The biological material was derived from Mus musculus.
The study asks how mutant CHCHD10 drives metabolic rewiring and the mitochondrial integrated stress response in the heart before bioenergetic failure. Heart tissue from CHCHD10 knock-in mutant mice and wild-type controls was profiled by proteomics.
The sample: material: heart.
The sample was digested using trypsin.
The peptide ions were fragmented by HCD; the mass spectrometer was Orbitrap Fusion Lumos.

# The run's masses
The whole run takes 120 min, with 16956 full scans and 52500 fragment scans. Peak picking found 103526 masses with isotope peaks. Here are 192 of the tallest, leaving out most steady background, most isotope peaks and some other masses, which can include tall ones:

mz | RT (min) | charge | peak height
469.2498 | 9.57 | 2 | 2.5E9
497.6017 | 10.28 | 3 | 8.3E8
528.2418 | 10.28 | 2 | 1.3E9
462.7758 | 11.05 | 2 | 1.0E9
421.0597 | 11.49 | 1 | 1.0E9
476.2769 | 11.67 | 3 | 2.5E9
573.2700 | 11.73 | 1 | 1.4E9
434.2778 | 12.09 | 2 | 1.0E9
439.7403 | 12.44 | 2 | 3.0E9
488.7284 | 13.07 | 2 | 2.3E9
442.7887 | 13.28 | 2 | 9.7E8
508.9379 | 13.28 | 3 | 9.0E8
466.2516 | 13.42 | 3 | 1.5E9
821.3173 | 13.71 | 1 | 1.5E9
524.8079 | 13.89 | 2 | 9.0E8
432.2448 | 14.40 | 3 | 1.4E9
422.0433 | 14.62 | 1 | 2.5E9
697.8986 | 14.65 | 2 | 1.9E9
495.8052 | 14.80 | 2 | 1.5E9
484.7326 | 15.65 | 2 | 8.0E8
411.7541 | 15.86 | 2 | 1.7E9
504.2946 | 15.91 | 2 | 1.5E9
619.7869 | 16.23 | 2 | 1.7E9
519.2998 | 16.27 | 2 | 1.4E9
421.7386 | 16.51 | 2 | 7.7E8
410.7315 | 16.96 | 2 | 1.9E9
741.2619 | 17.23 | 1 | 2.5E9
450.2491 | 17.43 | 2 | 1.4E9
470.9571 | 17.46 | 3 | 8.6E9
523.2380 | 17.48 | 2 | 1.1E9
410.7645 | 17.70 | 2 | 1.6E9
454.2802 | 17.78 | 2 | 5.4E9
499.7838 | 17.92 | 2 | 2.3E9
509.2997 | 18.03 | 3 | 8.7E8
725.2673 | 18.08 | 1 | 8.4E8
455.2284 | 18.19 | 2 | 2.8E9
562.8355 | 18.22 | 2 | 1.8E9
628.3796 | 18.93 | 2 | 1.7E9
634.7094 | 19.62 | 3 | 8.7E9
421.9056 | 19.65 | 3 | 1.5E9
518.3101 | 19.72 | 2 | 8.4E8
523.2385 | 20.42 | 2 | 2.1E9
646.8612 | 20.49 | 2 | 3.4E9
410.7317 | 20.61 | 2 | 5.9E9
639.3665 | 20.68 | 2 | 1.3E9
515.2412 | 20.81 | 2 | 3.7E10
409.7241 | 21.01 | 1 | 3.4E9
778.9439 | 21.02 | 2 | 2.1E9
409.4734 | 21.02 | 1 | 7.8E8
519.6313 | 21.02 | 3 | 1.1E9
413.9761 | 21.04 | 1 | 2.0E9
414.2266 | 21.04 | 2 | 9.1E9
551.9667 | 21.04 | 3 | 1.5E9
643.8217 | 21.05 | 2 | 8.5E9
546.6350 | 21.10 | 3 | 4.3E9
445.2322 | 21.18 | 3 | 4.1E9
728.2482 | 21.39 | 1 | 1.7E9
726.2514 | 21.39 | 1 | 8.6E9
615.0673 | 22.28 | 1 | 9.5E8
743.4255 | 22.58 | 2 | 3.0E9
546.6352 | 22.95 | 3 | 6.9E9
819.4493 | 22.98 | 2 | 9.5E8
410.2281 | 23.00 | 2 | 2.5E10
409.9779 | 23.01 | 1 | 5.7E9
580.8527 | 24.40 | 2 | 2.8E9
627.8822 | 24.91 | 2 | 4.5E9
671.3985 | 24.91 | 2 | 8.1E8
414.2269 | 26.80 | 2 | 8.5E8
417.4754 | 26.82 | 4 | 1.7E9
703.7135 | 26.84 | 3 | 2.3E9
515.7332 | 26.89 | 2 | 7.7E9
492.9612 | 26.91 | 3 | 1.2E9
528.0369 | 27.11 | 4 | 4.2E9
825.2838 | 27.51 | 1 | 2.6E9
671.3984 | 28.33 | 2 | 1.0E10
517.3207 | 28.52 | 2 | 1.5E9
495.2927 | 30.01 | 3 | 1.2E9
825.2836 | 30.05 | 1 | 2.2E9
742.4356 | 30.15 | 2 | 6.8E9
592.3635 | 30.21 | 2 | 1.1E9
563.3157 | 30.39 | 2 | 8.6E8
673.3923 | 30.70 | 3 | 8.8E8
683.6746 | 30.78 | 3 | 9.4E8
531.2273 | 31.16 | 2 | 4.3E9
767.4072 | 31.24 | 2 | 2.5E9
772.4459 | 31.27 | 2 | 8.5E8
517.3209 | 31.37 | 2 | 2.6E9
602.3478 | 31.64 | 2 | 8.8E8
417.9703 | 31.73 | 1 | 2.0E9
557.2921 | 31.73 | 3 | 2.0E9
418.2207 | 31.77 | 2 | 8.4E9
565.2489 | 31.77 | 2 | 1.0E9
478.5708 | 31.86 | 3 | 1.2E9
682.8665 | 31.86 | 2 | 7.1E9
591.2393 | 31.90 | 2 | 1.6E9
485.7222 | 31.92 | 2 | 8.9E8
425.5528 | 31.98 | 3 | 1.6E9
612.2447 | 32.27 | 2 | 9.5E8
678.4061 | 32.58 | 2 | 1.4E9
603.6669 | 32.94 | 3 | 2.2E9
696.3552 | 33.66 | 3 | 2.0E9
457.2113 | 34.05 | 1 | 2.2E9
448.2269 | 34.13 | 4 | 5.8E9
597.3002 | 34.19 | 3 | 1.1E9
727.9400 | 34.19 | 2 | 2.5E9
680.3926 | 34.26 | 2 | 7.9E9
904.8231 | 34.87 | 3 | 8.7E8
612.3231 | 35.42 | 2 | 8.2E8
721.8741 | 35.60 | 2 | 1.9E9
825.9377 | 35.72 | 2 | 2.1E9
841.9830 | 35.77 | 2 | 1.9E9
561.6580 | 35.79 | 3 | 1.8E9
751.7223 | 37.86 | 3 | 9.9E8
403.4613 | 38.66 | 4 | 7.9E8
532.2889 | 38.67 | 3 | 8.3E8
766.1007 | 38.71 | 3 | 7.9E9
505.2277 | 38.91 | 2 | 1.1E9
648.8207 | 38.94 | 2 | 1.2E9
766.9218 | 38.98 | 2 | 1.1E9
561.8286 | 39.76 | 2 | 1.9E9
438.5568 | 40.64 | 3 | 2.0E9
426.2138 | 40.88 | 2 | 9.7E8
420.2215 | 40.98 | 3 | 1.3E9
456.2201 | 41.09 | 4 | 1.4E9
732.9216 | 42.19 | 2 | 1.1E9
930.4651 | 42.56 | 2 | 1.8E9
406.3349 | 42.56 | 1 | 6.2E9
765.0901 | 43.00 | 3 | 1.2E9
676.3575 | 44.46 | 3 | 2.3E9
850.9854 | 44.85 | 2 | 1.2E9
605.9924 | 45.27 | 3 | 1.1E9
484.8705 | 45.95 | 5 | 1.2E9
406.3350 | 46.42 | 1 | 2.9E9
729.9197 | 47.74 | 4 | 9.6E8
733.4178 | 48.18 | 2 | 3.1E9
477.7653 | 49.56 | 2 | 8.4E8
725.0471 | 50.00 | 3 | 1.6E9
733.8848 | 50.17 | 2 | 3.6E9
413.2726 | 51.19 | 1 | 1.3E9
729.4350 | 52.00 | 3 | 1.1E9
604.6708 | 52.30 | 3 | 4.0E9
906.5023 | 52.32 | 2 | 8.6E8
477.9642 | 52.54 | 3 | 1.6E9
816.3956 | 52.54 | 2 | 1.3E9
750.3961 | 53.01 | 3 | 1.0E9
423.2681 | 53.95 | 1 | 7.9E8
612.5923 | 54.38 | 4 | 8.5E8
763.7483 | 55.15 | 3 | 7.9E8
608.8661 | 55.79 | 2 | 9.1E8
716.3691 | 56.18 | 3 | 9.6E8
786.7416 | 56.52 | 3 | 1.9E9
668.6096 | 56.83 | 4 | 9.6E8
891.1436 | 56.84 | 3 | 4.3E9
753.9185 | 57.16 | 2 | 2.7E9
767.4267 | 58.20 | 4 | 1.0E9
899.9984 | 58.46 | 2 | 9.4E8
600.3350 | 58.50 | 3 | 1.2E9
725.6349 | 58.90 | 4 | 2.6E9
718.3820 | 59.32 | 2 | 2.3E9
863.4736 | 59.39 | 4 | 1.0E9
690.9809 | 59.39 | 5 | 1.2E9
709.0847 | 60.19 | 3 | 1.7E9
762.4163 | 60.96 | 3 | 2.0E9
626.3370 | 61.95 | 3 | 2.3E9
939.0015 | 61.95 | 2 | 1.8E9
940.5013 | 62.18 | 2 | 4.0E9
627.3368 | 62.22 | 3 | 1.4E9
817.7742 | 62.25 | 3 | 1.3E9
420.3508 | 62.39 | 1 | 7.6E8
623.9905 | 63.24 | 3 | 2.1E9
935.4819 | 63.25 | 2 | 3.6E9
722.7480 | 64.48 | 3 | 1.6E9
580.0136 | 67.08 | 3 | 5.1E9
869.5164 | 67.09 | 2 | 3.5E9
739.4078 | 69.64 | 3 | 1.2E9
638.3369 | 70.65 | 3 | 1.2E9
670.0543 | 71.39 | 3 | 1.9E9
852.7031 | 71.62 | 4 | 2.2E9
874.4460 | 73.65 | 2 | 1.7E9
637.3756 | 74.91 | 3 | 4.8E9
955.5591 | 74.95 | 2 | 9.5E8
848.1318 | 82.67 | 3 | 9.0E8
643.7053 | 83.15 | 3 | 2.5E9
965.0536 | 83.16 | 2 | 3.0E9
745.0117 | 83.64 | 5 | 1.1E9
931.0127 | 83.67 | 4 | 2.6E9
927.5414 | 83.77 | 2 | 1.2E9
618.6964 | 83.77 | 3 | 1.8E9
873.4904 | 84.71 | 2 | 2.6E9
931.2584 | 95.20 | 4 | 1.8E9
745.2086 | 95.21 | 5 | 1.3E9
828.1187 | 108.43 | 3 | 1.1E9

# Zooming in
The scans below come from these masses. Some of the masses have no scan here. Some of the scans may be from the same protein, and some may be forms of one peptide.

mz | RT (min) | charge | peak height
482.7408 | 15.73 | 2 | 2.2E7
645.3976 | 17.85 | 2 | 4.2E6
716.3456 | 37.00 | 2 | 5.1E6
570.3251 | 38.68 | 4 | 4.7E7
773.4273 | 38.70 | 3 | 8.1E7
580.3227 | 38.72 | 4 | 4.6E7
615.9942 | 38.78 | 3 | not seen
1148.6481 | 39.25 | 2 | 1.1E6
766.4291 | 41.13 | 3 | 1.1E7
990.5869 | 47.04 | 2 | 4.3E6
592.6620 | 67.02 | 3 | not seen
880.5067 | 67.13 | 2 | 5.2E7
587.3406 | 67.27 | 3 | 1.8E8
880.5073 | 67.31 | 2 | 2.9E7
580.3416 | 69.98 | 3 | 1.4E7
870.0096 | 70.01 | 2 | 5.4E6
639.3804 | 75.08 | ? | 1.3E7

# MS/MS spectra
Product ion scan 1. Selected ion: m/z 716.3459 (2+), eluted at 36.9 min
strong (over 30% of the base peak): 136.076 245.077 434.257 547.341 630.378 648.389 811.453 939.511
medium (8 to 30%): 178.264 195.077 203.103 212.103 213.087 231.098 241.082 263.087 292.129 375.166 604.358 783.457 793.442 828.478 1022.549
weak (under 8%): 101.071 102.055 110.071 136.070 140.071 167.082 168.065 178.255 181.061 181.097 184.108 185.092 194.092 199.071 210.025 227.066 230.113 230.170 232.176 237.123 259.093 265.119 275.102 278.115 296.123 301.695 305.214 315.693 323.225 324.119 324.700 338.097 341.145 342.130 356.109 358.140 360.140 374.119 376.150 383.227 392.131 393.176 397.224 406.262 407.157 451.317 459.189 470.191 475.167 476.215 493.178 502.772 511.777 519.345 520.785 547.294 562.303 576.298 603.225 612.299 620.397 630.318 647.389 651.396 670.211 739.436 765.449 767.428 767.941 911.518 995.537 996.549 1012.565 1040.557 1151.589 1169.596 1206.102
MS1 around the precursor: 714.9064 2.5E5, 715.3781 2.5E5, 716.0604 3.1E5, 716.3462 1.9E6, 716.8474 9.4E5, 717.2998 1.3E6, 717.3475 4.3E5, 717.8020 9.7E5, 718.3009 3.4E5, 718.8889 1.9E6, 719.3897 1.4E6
Peak assignments: 263.087 (y2); 392.131 (y3); 493.178 (y4); 434.257 (b1); 547.341 (b2); 648.389 (b3); 811.453 (b4); 939.511 (b5); 1040.557 (b6); 1169.596 (b7); 245.077 (y2-H2O); 374.119 (y3-H2O); 475.167 (y4-H2O); 603.225 (y5-H2O); 630.378 (b3-H2O); 793.442 (b4-H2O); 1022.549 (b6-H2O); 1151.589 (b7-H2O); 406.262 (a1); 519.345 (a2); 620.397 (a3); 783.457 (a4); 911.518 (a5); 1012.565 (a6); 203.103 (int. TE-CO); 212.103 (int. QT-H2O); 213.087 (int. TE-H2O); 230.113 (int. QT); 231.098 (int. TE); 237.123 (int. TY-CO); 241.082 (int. EE-H2O); 259.093 (int. EE); 265.119 (int. TY); 292.129 (int. YQ); 342.130 (int. TEE-H2O); 360.140 (int. TEE); 375.166 (int. TYQ-H2O); 393.176 (int. TYQ); 101.071 (imm Q); 102.055 (imm E); 136.076 (imm Y); 305.214 (tag ion)
First choice: (tmtpro)-ELTYQTEED
Match probability: 0.99

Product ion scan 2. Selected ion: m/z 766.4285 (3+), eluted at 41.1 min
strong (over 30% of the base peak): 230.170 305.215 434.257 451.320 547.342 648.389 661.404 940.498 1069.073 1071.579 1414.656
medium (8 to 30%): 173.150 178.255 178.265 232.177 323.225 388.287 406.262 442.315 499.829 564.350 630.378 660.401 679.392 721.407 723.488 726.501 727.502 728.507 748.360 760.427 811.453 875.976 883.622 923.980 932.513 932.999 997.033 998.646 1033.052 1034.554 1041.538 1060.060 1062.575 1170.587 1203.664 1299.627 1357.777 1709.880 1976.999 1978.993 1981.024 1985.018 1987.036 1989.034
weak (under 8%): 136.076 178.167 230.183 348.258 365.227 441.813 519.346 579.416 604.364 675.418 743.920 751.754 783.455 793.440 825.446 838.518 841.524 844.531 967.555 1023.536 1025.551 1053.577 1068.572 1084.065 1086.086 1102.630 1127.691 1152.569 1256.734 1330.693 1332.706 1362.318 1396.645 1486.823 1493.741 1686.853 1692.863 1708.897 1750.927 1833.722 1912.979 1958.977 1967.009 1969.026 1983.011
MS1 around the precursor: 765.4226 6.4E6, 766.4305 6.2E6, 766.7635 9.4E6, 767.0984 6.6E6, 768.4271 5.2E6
Relative to scan 1, the neutral mass is about 865.59 Da heavier. Shared peaks include that scan's b1, b2, b3 and b4.
Peak assignments: 451.320 (y1); 883.622 (y2); 442.315 (y2++); 998.646 (y3); 499.829 (y3++); 1127.691 (y4); 564.350 (y4++); 1256.734 (y5); 1357.777 (y6); 679.392 (y6++); 1486.823 (y7); 743.920 (y7++); 825.446 (y8++); 1750.927 (y9); 875.976 (y9++); 932.513 (y10++); 434.257 (b1); 547.342 (b2); 648.389 (b3); 811.453 (b4); 940.498 (b5); 1041.538 (b6); 1170.587 (b7); 1299.627 (b8); 1414.656 (b9); 923.980 (b10++); 630.378 (b3-H2O); 793.440 (b4-H2O); 1023.536 (b6-H2O); 1152.569 (b7-H2O); 1396.645 (b9-H2O); 406.262 (a1); 519.346 (a2); 783.455 (a4); 760.427 (prec-H2O+++); 136.076 (imm Y); 305.215 (tag ion)
First choice: (tmtpro)-ELTYQ(deam)TEEDK(tmtpro)K(tmtpro)
Match probability: 0.99

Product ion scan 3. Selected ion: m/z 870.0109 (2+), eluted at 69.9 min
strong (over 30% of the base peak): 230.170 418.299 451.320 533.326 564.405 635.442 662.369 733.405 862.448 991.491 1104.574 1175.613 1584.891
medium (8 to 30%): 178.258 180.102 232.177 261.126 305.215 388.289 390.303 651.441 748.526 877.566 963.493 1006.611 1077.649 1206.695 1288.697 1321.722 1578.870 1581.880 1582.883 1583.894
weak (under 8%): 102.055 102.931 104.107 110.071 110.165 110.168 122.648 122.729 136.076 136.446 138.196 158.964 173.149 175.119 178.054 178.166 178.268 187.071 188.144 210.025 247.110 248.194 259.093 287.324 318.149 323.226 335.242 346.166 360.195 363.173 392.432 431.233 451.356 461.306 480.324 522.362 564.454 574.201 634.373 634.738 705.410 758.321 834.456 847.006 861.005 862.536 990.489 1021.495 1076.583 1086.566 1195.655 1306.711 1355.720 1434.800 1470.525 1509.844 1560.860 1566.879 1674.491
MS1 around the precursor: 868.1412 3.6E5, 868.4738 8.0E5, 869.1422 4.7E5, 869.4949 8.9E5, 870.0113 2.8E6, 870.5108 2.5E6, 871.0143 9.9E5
Peak assignments: 451.320 (y1); 564.405 (y2); 635.442 (y3); 748.526 (y4); 877.566 (y5); 1006.611 (y6); 1077.649 (y7); 1206.695 (y8); 1321.722 (y9); 418.299 (b1); 533.326 (b2); 662.369 (b3); 733.405 (b4); 862.448 (b5); 991.491 (b6); 1104.574 (b7); 1175.613 (b8); 1288.697 (b9); 1086.566 (b7-H2O); 390.303 (a1); 634.373 (a3); 705.410 (a4); 834.456 (a5); 963.493 (a6); 1076.583 (a7); 861.005 (prec-H2O++); 259.093 (int. EQ(deam)); 102.055 (imm E); 305.215 (tag ion)
First choice: (tmtpro)-LDEAEQ(deam)LALK(tmtpro)
Match probability: 0.50
Other contenders: (tmtpro)-LDEAEQ(deam)IALK(tmtpro) [0.50]

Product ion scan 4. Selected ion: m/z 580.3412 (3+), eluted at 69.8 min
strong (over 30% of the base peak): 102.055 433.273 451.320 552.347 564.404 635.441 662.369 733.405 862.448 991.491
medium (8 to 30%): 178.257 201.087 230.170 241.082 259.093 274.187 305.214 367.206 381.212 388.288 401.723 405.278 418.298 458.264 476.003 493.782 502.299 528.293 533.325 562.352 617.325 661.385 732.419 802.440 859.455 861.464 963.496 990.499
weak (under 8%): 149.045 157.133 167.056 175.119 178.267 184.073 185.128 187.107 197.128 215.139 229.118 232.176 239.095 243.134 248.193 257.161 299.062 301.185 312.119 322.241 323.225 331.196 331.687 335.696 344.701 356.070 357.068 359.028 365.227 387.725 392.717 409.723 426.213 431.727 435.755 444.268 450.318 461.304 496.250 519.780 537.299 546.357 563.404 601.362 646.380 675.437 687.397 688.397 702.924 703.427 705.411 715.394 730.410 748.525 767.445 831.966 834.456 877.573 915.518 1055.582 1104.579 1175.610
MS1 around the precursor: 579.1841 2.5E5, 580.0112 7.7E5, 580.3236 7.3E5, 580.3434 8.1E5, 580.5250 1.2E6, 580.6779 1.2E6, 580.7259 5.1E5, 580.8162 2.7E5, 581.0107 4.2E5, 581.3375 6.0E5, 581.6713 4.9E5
Peak assignments: 451.320 (y1); 564.404 (y2); 635.441 (y3); 748.525 (y4); 877.573 (y5); 418.298 (b1); 533.325 (b2); 662.369 (b3); 733.405 (b4); 862.448 (b5); 991.491 (b6); 1104.579 (b7); 1175.610 (b8); 715.394 (b4-H2O); 705.411 (a4); 834.456 (a5); 963.496 (a6); 157.133 (int. LA-CO); 185.128 (int. LA); 201.087 (int. EA); 215.139 (int. Q(deam)L-CO); 241.082 (int. EQ(deam)-H2O); 243.134 (int. Q(deam)L); 259.093 (int. EQ(deam)); 102.055 (imm E); 305.214 (tag ion)
First choice: (tmtpro)-LDEAEQ(deam)LALK(tmtpro)
Match probability: 0.50
Other contenders: (tmtpro)-LDEAEQ(deam)IALK(tmtpro) [0.50]

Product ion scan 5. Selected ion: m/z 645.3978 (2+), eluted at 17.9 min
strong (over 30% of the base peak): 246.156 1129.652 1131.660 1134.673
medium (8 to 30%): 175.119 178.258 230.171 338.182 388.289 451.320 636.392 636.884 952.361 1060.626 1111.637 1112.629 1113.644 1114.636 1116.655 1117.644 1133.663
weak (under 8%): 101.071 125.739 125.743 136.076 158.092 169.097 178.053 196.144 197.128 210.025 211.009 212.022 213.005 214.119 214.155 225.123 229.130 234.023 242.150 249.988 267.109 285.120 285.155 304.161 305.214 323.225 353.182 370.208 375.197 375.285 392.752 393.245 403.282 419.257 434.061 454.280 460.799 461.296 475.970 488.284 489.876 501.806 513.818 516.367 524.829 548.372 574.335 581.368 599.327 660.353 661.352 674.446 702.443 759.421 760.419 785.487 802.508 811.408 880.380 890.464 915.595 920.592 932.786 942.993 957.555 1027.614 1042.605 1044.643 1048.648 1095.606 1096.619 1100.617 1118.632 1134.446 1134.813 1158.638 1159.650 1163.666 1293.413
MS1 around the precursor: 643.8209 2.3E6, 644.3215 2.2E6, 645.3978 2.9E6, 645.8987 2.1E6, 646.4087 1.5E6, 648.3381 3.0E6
Peak assignments: 175.119 (y1); 246.156 (y2); 375.197 (y3); 488.284 (y4); 920.592 (y5); 460.799 (y5++); 1048.648 (y6); 524.829 (y6++); 581.368 (y7++); 242.150 (b2); 370.208 (b3); 802.508 (b4); 915.595 (b5); 1044.643 (b6); 158.092 (y1-NH3); 229.130 (y2-NH3); 225.123 (b2-NH3); 353.182 (b3-NH3); 785.487 (b4-NH3); 392.752 (b4-H2O++); 393.245 (b4-NH3++); 1027.614 (b6-NH3); 513.818 (b6-H2O++); 101.071 (a1); 214.155 (a2); 636.392 (prec-H2O++); 636.884 (prec-NH3++); 305.214 (tag ion)
First choice: QIQK(tmtpro)LEAR
Match probability: 0.50
Other contenders: QLQK(tmtpro)LEAR [0.50]

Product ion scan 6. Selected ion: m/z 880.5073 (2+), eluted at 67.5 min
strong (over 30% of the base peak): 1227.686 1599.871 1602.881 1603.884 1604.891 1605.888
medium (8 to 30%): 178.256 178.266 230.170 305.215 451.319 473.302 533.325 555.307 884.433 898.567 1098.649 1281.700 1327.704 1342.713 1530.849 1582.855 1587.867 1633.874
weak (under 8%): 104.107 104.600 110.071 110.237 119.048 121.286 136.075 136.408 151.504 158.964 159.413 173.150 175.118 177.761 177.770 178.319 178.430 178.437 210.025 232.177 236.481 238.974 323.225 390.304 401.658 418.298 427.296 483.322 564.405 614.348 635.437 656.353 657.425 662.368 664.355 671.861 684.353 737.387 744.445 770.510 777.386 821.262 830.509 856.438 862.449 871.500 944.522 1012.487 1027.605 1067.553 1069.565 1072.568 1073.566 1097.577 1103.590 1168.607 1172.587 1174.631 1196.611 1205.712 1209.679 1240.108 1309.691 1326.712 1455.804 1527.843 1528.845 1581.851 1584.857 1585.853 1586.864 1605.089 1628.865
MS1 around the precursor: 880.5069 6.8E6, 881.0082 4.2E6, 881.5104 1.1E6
Peak assignments: -
First choice: unidentified

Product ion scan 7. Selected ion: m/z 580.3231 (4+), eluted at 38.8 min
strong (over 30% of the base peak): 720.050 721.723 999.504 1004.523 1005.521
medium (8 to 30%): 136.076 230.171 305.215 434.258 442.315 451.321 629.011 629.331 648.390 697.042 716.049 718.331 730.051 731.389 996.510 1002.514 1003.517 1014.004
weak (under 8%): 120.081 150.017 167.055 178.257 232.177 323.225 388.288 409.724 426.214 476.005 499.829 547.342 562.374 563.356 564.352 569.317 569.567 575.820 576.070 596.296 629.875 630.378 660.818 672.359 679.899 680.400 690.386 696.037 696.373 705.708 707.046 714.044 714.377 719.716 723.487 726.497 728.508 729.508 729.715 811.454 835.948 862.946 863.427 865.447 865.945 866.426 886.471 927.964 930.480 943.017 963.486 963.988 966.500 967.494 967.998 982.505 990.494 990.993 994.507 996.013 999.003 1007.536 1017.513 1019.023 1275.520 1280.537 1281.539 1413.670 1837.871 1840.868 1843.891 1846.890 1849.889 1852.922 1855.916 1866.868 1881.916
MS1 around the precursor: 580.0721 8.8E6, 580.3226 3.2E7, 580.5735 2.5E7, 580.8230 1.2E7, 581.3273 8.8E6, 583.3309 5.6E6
Peak assignments: 451.321 (y1); 442.315 (y2++); 499.829 (y3++); 564.352 (y4++); 690.386 (y6++); 835.948 (y8++); 886.471 (y9++); 943.017 (y10++); 629.011 (y10+++); 434.258 (b1); 547.342 (b2); 648.390 (b3); 811.454 (b4); 630.378 (b3-H2O); 575.820 (prec-H2O++++); 576.070 (prec-NH3++++); 136.076 (imm Y); 305.215 (tag ion)
First choice: (tmtpro)-ELTYQTEEDK(tmtpro)K(tmtpro) plus a sodium ion in place of a proton (+21.982 Da), site not determined
Match probability: 0.40
Other contenders: something unlisted [0.60]

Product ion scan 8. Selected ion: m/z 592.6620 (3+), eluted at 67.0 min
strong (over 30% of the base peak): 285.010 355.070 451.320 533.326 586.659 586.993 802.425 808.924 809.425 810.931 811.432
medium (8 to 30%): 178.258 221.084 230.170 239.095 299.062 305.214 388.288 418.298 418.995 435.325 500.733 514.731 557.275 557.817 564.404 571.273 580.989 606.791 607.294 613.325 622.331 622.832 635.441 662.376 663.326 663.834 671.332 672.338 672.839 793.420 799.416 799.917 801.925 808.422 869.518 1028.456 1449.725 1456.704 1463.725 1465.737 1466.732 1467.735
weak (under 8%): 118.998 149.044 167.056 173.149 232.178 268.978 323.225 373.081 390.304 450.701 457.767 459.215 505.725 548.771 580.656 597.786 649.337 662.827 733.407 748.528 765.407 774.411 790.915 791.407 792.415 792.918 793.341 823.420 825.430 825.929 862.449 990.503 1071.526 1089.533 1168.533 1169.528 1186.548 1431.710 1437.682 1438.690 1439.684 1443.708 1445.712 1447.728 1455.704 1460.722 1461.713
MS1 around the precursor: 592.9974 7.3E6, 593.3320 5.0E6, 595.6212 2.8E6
Peak assignments: -
First choice: no confident match

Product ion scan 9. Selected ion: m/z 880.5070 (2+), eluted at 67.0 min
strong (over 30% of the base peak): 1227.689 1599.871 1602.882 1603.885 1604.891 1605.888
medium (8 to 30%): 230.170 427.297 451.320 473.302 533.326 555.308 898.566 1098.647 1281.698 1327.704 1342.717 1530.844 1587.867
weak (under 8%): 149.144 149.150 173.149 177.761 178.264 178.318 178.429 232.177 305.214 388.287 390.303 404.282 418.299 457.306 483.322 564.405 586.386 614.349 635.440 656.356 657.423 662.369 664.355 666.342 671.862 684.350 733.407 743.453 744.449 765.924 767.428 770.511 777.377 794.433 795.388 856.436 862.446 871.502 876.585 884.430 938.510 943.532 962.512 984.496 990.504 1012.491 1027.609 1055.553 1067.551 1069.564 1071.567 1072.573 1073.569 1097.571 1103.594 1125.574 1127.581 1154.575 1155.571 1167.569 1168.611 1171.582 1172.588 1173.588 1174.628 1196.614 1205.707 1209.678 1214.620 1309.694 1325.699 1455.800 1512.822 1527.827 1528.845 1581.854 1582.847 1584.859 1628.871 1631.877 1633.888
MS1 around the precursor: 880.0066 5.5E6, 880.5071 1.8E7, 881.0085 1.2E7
Peak assignments: 451.320 (y1); 564.405 (y2); 635.440 (y3); 876.585 (y5); 1027.609 (y6); 1098.647 (y7); 1227.689 (y8); 614.349 (y8++); 1342.717 (y9); 671.862 (y9++); 418.299 (b1); 533.326 (b2); 662.369 (b3); 733.407 (b4); 884.430 (b5); 1012.491 (b6); 1125.574 (b7); 1196.614 (b8); 1309.694 (b9); 1209.678 (y8-H2O); 1325.699 (y9-NH3); 390.303 (a1); 856.436 (a5); 984.496 (a6); 1168.611 (a8); 1281.698 (a9); 871.502 (prec-H2O++); 305.214 (tag ion)
First choice: (tmtpro)-LDEAEQLALK(tmtpro) + a sodium ion in place of a proton (+21.982 Da) (site open)
Match probability: 0.45
Other contenders: (tmtpro)-LDEAEQIALK(tmtpro) with a sodium ion in place of a proton (+21.982 Da) (unlocalised) [0.45]

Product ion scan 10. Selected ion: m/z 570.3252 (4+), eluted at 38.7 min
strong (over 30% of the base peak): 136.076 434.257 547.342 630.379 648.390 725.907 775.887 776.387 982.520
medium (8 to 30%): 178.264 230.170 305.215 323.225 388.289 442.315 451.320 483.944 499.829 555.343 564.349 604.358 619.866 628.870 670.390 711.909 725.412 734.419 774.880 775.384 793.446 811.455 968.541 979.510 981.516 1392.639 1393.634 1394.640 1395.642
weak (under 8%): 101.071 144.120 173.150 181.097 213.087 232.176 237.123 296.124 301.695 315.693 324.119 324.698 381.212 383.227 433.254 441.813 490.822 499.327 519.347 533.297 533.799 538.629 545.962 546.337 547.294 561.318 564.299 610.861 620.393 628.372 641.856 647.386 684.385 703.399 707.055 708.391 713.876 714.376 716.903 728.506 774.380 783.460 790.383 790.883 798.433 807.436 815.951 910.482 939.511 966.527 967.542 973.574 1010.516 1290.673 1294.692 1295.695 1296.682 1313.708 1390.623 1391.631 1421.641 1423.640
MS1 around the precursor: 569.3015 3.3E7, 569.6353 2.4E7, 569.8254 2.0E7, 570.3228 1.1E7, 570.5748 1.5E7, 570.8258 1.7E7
Peak assignments: 451.320 (y1); 442.315 (y2++); 499.829 (y3++); 564.349 (y4++); 628.870 (y5++); 670.390 (y6++); 734.419 (y7++); 815.951 (y8++); 434.257 (b1); 547.342 (b2); 648.390 (b3); 811.455 (b4); 939.511 (b5); 490.822 (y3-H2O++); 555.343 (y4-H2O++); 619.866 (y5-H2O++); 725.412 (y7-H2O++); 725.907 (y7-NH3++); 807.436 (y8-NH3++); 630.379 (b3-H2O); 793.446 (b4-H2O); 519.347 (a2); 620.393 (a3); 783.460 (a4); 213.087 (int. T(-h2o)E); 101.071 (imm Q); 136.076 (imm Y); 305.215 (tag ion)
First choice: (tmtpro)-ELTYQT(-h2o)EEDK(tmtpro)K(tmtpro)
Match probability: 0.35
Other contenders: (tmtpro)-ELTYQTE(-h2o)EDK(tmtpro)K(tmtpro) [0.25]; (tmtpro)-ELTYQTEE(-h2o)DK(tmtpro)K(tmtpro) [0.20]; (tmtpro)-ELTYQTEED(-h2o)K(tmtpro)K(tmtpro) [0.10]

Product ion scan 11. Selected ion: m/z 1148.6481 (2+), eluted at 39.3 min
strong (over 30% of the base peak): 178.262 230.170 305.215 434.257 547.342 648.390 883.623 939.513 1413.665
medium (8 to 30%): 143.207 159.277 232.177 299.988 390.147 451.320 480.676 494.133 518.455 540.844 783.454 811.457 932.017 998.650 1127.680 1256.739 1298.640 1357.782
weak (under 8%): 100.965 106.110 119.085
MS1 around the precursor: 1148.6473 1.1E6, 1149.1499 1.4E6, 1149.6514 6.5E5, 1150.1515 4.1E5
Compared with scan 2, this peptide measures about 0.98 Da lighter. Shared peaks include scan 2's b2, b3, b4, y1, y2, y3, y5 and y6. Shifted by that mass, divided by the ion's charge: that scan's b5 to 939.513, b8 to 1298.640, b9 to 1413.665, y10++ to 932.017.
Peak assignments: 451.320 (y1); 883.623 (y2); 998.650 (y3); 1256.739 (y5); 1357.782 (y6); 932.017 (y10++); 434.257 (b1); 547.342 (b2); 648.390 (b3); 811.457 (b4); 939.513 (b5); 1298.640 (b8); 1413.665 (b9); 783.454 (a4); 305.215 (tag ion)
First choice: (tmtpro)-ELTYQTEEDK(tmtpro)K(tmtpro)
Match probability: 0.99

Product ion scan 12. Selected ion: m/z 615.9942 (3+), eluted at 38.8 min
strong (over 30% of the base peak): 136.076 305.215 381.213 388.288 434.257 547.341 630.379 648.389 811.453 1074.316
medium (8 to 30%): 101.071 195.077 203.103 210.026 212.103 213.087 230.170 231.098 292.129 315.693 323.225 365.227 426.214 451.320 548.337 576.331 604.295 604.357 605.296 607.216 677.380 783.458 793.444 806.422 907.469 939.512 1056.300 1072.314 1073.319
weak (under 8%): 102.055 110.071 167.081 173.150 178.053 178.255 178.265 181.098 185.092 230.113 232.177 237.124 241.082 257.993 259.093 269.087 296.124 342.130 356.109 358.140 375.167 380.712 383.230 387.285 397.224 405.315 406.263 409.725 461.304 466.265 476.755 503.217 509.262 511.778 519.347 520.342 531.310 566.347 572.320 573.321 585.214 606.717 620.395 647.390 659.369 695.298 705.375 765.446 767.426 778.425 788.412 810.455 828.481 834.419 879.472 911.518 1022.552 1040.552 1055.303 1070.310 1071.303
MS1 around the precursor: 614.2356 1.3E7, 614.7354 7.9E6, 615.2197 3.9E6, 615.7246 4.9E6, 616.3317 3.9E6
Against scan 1, this peptide measures about 414.28 Da heavier. Shared peaks include scan 1's b1, b2, b3, b4, b5 and b6. Shifted by that mass: scan 1's y2 to 677.380 (y3 here), y3 to 806.422 (y4 here), y4 to 907.469 (y5 here).
Peak assignments: 451.320 (y1); 548.337 (y2); 677.380 (y3); 806.422 (y4); 907.469 (y5); 434.257 (b1); 547.341 (b2); 648.389 (b3); 811.453 (b4); 939.512 (b5); 1040.552 (b6); 531.310 (y2-NH3); 659.369 (y3-H2O); 788.412 (y4-H2O); 509.262 (y6-H2O++); 630.379 (b3-H2O); 793.444 (b4-H2O); 1022.552 (b6-H2O); 406.263 (a1); 519.347 (a2); 620.395 (a3); 783.458 (a4); 911.518 (a5); 356.109 (int. EED(-h2o)); 101.071 (imm Q); 102.055 (imm E); 136.076 (imm Y); 305.215 (tag ion)
First choice: (tmtpro)-ELTYQTEED(-h2o)K(tmtpro)
Match probability: 0.85
Other contenders: something unlisted [0.15]

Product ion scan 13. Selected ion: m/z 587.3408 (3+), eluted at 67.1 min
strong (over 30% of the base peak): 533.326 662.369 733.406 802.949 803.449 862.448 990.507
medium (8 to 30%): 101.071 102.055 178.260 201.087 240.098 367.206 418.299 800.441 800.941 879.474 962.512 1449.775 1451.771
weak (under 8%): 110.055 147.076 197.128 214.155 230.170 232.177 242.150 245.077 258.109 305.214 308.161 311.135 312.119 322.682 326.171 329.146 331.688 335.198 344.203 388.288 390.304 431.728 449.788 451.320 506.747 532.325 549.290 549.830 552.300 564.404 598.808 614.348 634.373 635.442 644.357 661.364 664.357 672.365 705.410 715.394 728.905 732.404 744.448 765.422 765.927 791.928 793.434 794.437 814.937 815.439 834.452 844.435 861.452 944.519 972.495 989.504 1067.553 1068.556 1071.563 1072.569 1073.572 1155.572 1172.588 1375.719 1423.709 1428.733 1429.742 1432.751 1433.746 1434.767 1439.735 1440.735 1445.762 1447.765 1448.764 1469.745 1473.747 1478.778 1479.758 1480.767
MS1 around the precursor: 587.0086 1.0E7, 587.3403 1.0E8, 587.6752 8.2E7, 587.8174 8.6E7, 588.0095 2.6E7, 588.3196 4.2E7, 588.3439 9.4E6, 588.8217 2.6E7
Peak assignments: -
First choice: no confident match

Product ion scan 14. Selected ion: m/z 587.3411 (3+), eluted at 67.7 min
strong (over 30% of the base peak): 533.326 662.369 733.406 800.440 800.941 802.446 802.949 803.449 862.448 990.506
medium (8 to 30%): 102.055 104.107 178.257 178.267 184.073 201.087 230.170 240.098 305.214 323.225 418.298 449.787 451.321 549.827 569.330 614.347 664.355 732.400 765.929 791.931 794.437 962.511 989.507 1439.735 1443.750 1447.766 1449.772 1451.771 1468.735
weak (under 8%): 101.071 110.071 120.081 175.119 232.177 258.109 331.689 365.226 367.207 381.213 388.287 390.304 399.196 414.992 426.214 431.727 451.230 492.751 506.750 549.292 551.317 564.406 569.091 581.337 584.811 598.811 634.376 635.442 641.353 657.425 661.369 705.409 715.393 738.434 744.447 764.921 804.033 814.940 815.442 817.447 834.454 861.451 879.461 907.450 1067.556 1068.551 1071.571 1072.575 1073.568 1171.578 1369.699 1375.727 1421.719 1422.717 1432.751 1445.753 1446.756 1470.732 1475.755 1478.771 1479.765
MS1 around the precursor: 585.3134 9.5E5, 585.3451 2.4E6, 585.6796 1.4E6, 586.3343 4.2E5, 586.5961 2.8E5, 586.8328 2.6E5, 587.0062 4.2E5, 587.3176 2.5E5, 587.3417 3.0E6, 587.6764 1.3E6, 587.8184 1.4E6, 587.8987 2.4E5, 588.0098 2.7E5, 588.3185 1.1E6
Peak assignments: -
First choice: none found

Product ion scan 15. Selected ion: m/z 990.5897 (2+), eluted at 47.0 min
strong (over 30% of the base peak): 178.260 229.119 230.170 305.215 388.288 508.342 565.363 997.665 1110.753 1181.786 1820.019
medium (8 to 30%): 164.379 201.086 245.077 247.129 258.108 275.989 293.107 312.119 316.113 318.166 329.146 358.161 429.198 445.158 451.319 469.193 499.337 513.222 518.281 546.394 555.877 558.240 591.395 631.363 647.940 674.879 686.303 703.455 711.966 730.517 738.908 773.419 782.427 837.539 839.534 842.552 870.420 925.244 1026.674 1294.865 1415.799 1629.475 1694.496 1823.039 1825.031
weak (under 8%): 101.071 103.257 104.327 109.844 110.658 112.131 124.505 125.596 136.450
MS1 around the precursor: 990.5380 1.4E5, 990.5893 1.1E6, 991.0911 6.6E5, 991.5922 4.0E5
Peak assignments: 451.319 (y1); 508.342 (y2); 565.363 (y3); 997.665 (y4); 1110.753 (y5); 1181.786 (y6); 591.395 (y6++); 1294.865 (y7); 647.940 (y7++); 711.966 (y8++); 229.119 (b2); 358.161 (b3); 429.198 (b4); 558.240 (b5); 686.303 (b6); 870.420 (b8); 1415.799 (b10); 703.455 (y8-NH3++); 201.086 (int. EA); 245.077 (int. DE); 258.108 (int. EQ); 316.113 (int. DEA); 329.146 (int. AEQ); 445.158 (int. DEAE); 546.394 (int. LK(tmtpro)); 730.517 (int. LALK(tmtpro)); 101.071 (imm Q); 305.215 (tag ion)
First choice: LDEAEQLALK(tmtpro)GGK(tmtpro)
Match probability: 0.50
Other contenders: LDEAEQIALK(tmtpro)GGK(tmtpro) [0.50]

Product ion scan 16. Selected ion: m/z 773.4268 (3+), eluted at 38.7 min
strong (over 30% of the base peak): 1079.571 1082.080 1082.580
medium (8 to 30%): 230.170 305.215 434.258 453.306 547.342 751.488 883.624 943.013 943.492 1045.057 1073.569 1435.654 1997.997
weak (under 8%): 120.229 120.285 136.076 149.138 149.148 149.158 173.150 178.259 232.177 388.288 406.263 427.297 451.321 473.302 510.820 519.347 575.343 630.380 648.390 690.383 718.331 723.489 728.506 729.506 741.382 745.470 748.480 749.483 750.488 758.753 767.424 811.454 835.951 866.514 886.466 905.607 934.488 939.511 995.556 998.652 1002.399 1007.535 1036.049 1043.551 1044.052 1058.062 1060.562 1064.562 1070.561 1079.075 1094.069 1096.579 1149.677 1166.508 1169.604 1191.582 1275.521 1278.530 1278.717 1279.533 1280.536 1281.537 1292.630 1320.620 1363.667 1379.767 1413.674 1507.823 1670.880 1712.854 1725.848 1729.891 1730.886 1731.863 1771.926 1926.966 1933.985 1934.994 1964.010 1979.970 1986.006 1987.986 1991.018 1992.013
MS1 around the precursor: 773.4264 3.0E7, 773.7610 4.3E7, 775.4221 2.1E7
Relative to scan 11, this peptide measures about 21.98 Da heavier. Shared peaks include that scan's b1, b2, b3, b4, b5, y1, y2 and y3. Shifted by that mass, divided by the ion's charge: scan 11's b8 to 1320.620, b9 to 1435.654, y5 to 1278.717, y6 to 1379.767, y10++ to 943.013.
Peak assignments: 451.321 (y1); 883.624 (y2); 998.652 (y3); 1149.677 (y4); 575.343 (y4++); 1278.717 (y5); 1379.767 (y6); 690.383 (y6++); 1507.823 (y7); 1670.880 (y8); 835.951 (y8++); 1771.926 (y9); 886.466 (y9++); 943.013 (y10++); 434.258 (b1); 547.342 (b2); 648.390 (b3); 811.454 (b4); 939.511 (b5); 1169.604 (b7); 1320.620 (b8); 1435.654 (b9); 934.488 (b10++); 630.380 (b3-H2O); 406.263 (a1); 519.347 (a2); 1292.630 (a8); 767.424 (prec-H2O+++); 136.076 (imm Y); 305.215 (tag ion)
First choice: (tmtpro)-ELTYQTEEDK(tmtpro)K(tmtpro), carrying a sodium ion in place of a proton (+21.982 Da) at an undetermined site
Match probability: 0.90

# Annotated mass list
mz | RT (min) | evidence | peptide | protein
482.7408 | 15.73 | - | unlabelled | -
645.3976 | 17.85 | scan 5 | QIQK(tmtpro)LEAR (I or L uncertain) | Myh6 (or a close relative)
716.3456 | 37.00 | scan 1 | (tmtpro)-ELTYQTEED | Myh6 (or a close relative)
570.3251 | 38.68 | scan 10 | (tmtpro)-ELTYQT(-h2o)EEDK(tmtpro)K(tmtpro) (site uncertain) | Myh6
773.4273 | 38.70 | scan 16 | (tmtpro)-ELTYQTEEDK(tmtpro)K(tmtpro) + a sodium ion in place of a proton (+21.982 Da) (site open) | Myh6
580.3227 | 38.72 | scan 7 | (tmtpro)-ELTYQTEEDK(tmtpro)K(tmtpro) plus a sodium ion in place of a proton (+21.982 Da), site not determined (only a guess) | Myh6, if the peptide is right
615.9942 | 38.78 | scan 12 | (tmtpro)-ELTYQTEED(-h2o)K(tmtpro) | Myh6
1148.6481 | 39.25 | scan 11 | (tmtpro)-ELTYQTEEDK(tmtpro)K(tmtpro) | Myh6
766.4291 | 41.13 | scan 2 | (tmtpro)-ELTYQ(deam)TEEDK(tmtpro)K(tmtpro) | Myh6
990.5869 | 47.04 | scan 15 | LDEAEQLALK(tmtpro)GGK(tmtpro) (I or L uncertain) | Myh6 (or a close relative)
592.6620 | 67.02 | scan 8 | unlabelled | -
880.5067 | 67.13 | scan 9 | (tmtpro)-LDEAEQLALK(tmtpro) and a sodium ion in place of a proton (+21.982 Da), position not fixed by the fragments (I or L uncertain) | Myh6 (or a close relative)
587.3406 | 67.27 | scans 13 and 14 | unlabelled | -
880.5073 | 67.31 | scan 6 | unlabelled | -
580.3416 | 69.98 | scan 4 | (tmtpro)-LDEAEQ(deam)LALK(tmtpro) (I or L uncertain) | Myh6 (or a close relative)
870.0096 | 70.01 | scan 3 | (tmtpro)-LDEAEQ(deam)LALK(tmtpro) (I or L uncertain) | Myh6 (or a close relative)
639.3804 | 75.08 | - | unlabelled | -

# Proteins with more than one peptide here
- Scans 1, 2, 3, 4, 5, 9, 10, 11, 12, 15 and 16: 6 peptides of Myosin-6 (Myh6, Q02566). These scans cover residues 1799-1811, 1813-1820 and 1851-1861 of its 1938 residues. 4 of the peptides could also come from a close relative. Scan 7 may belong here too.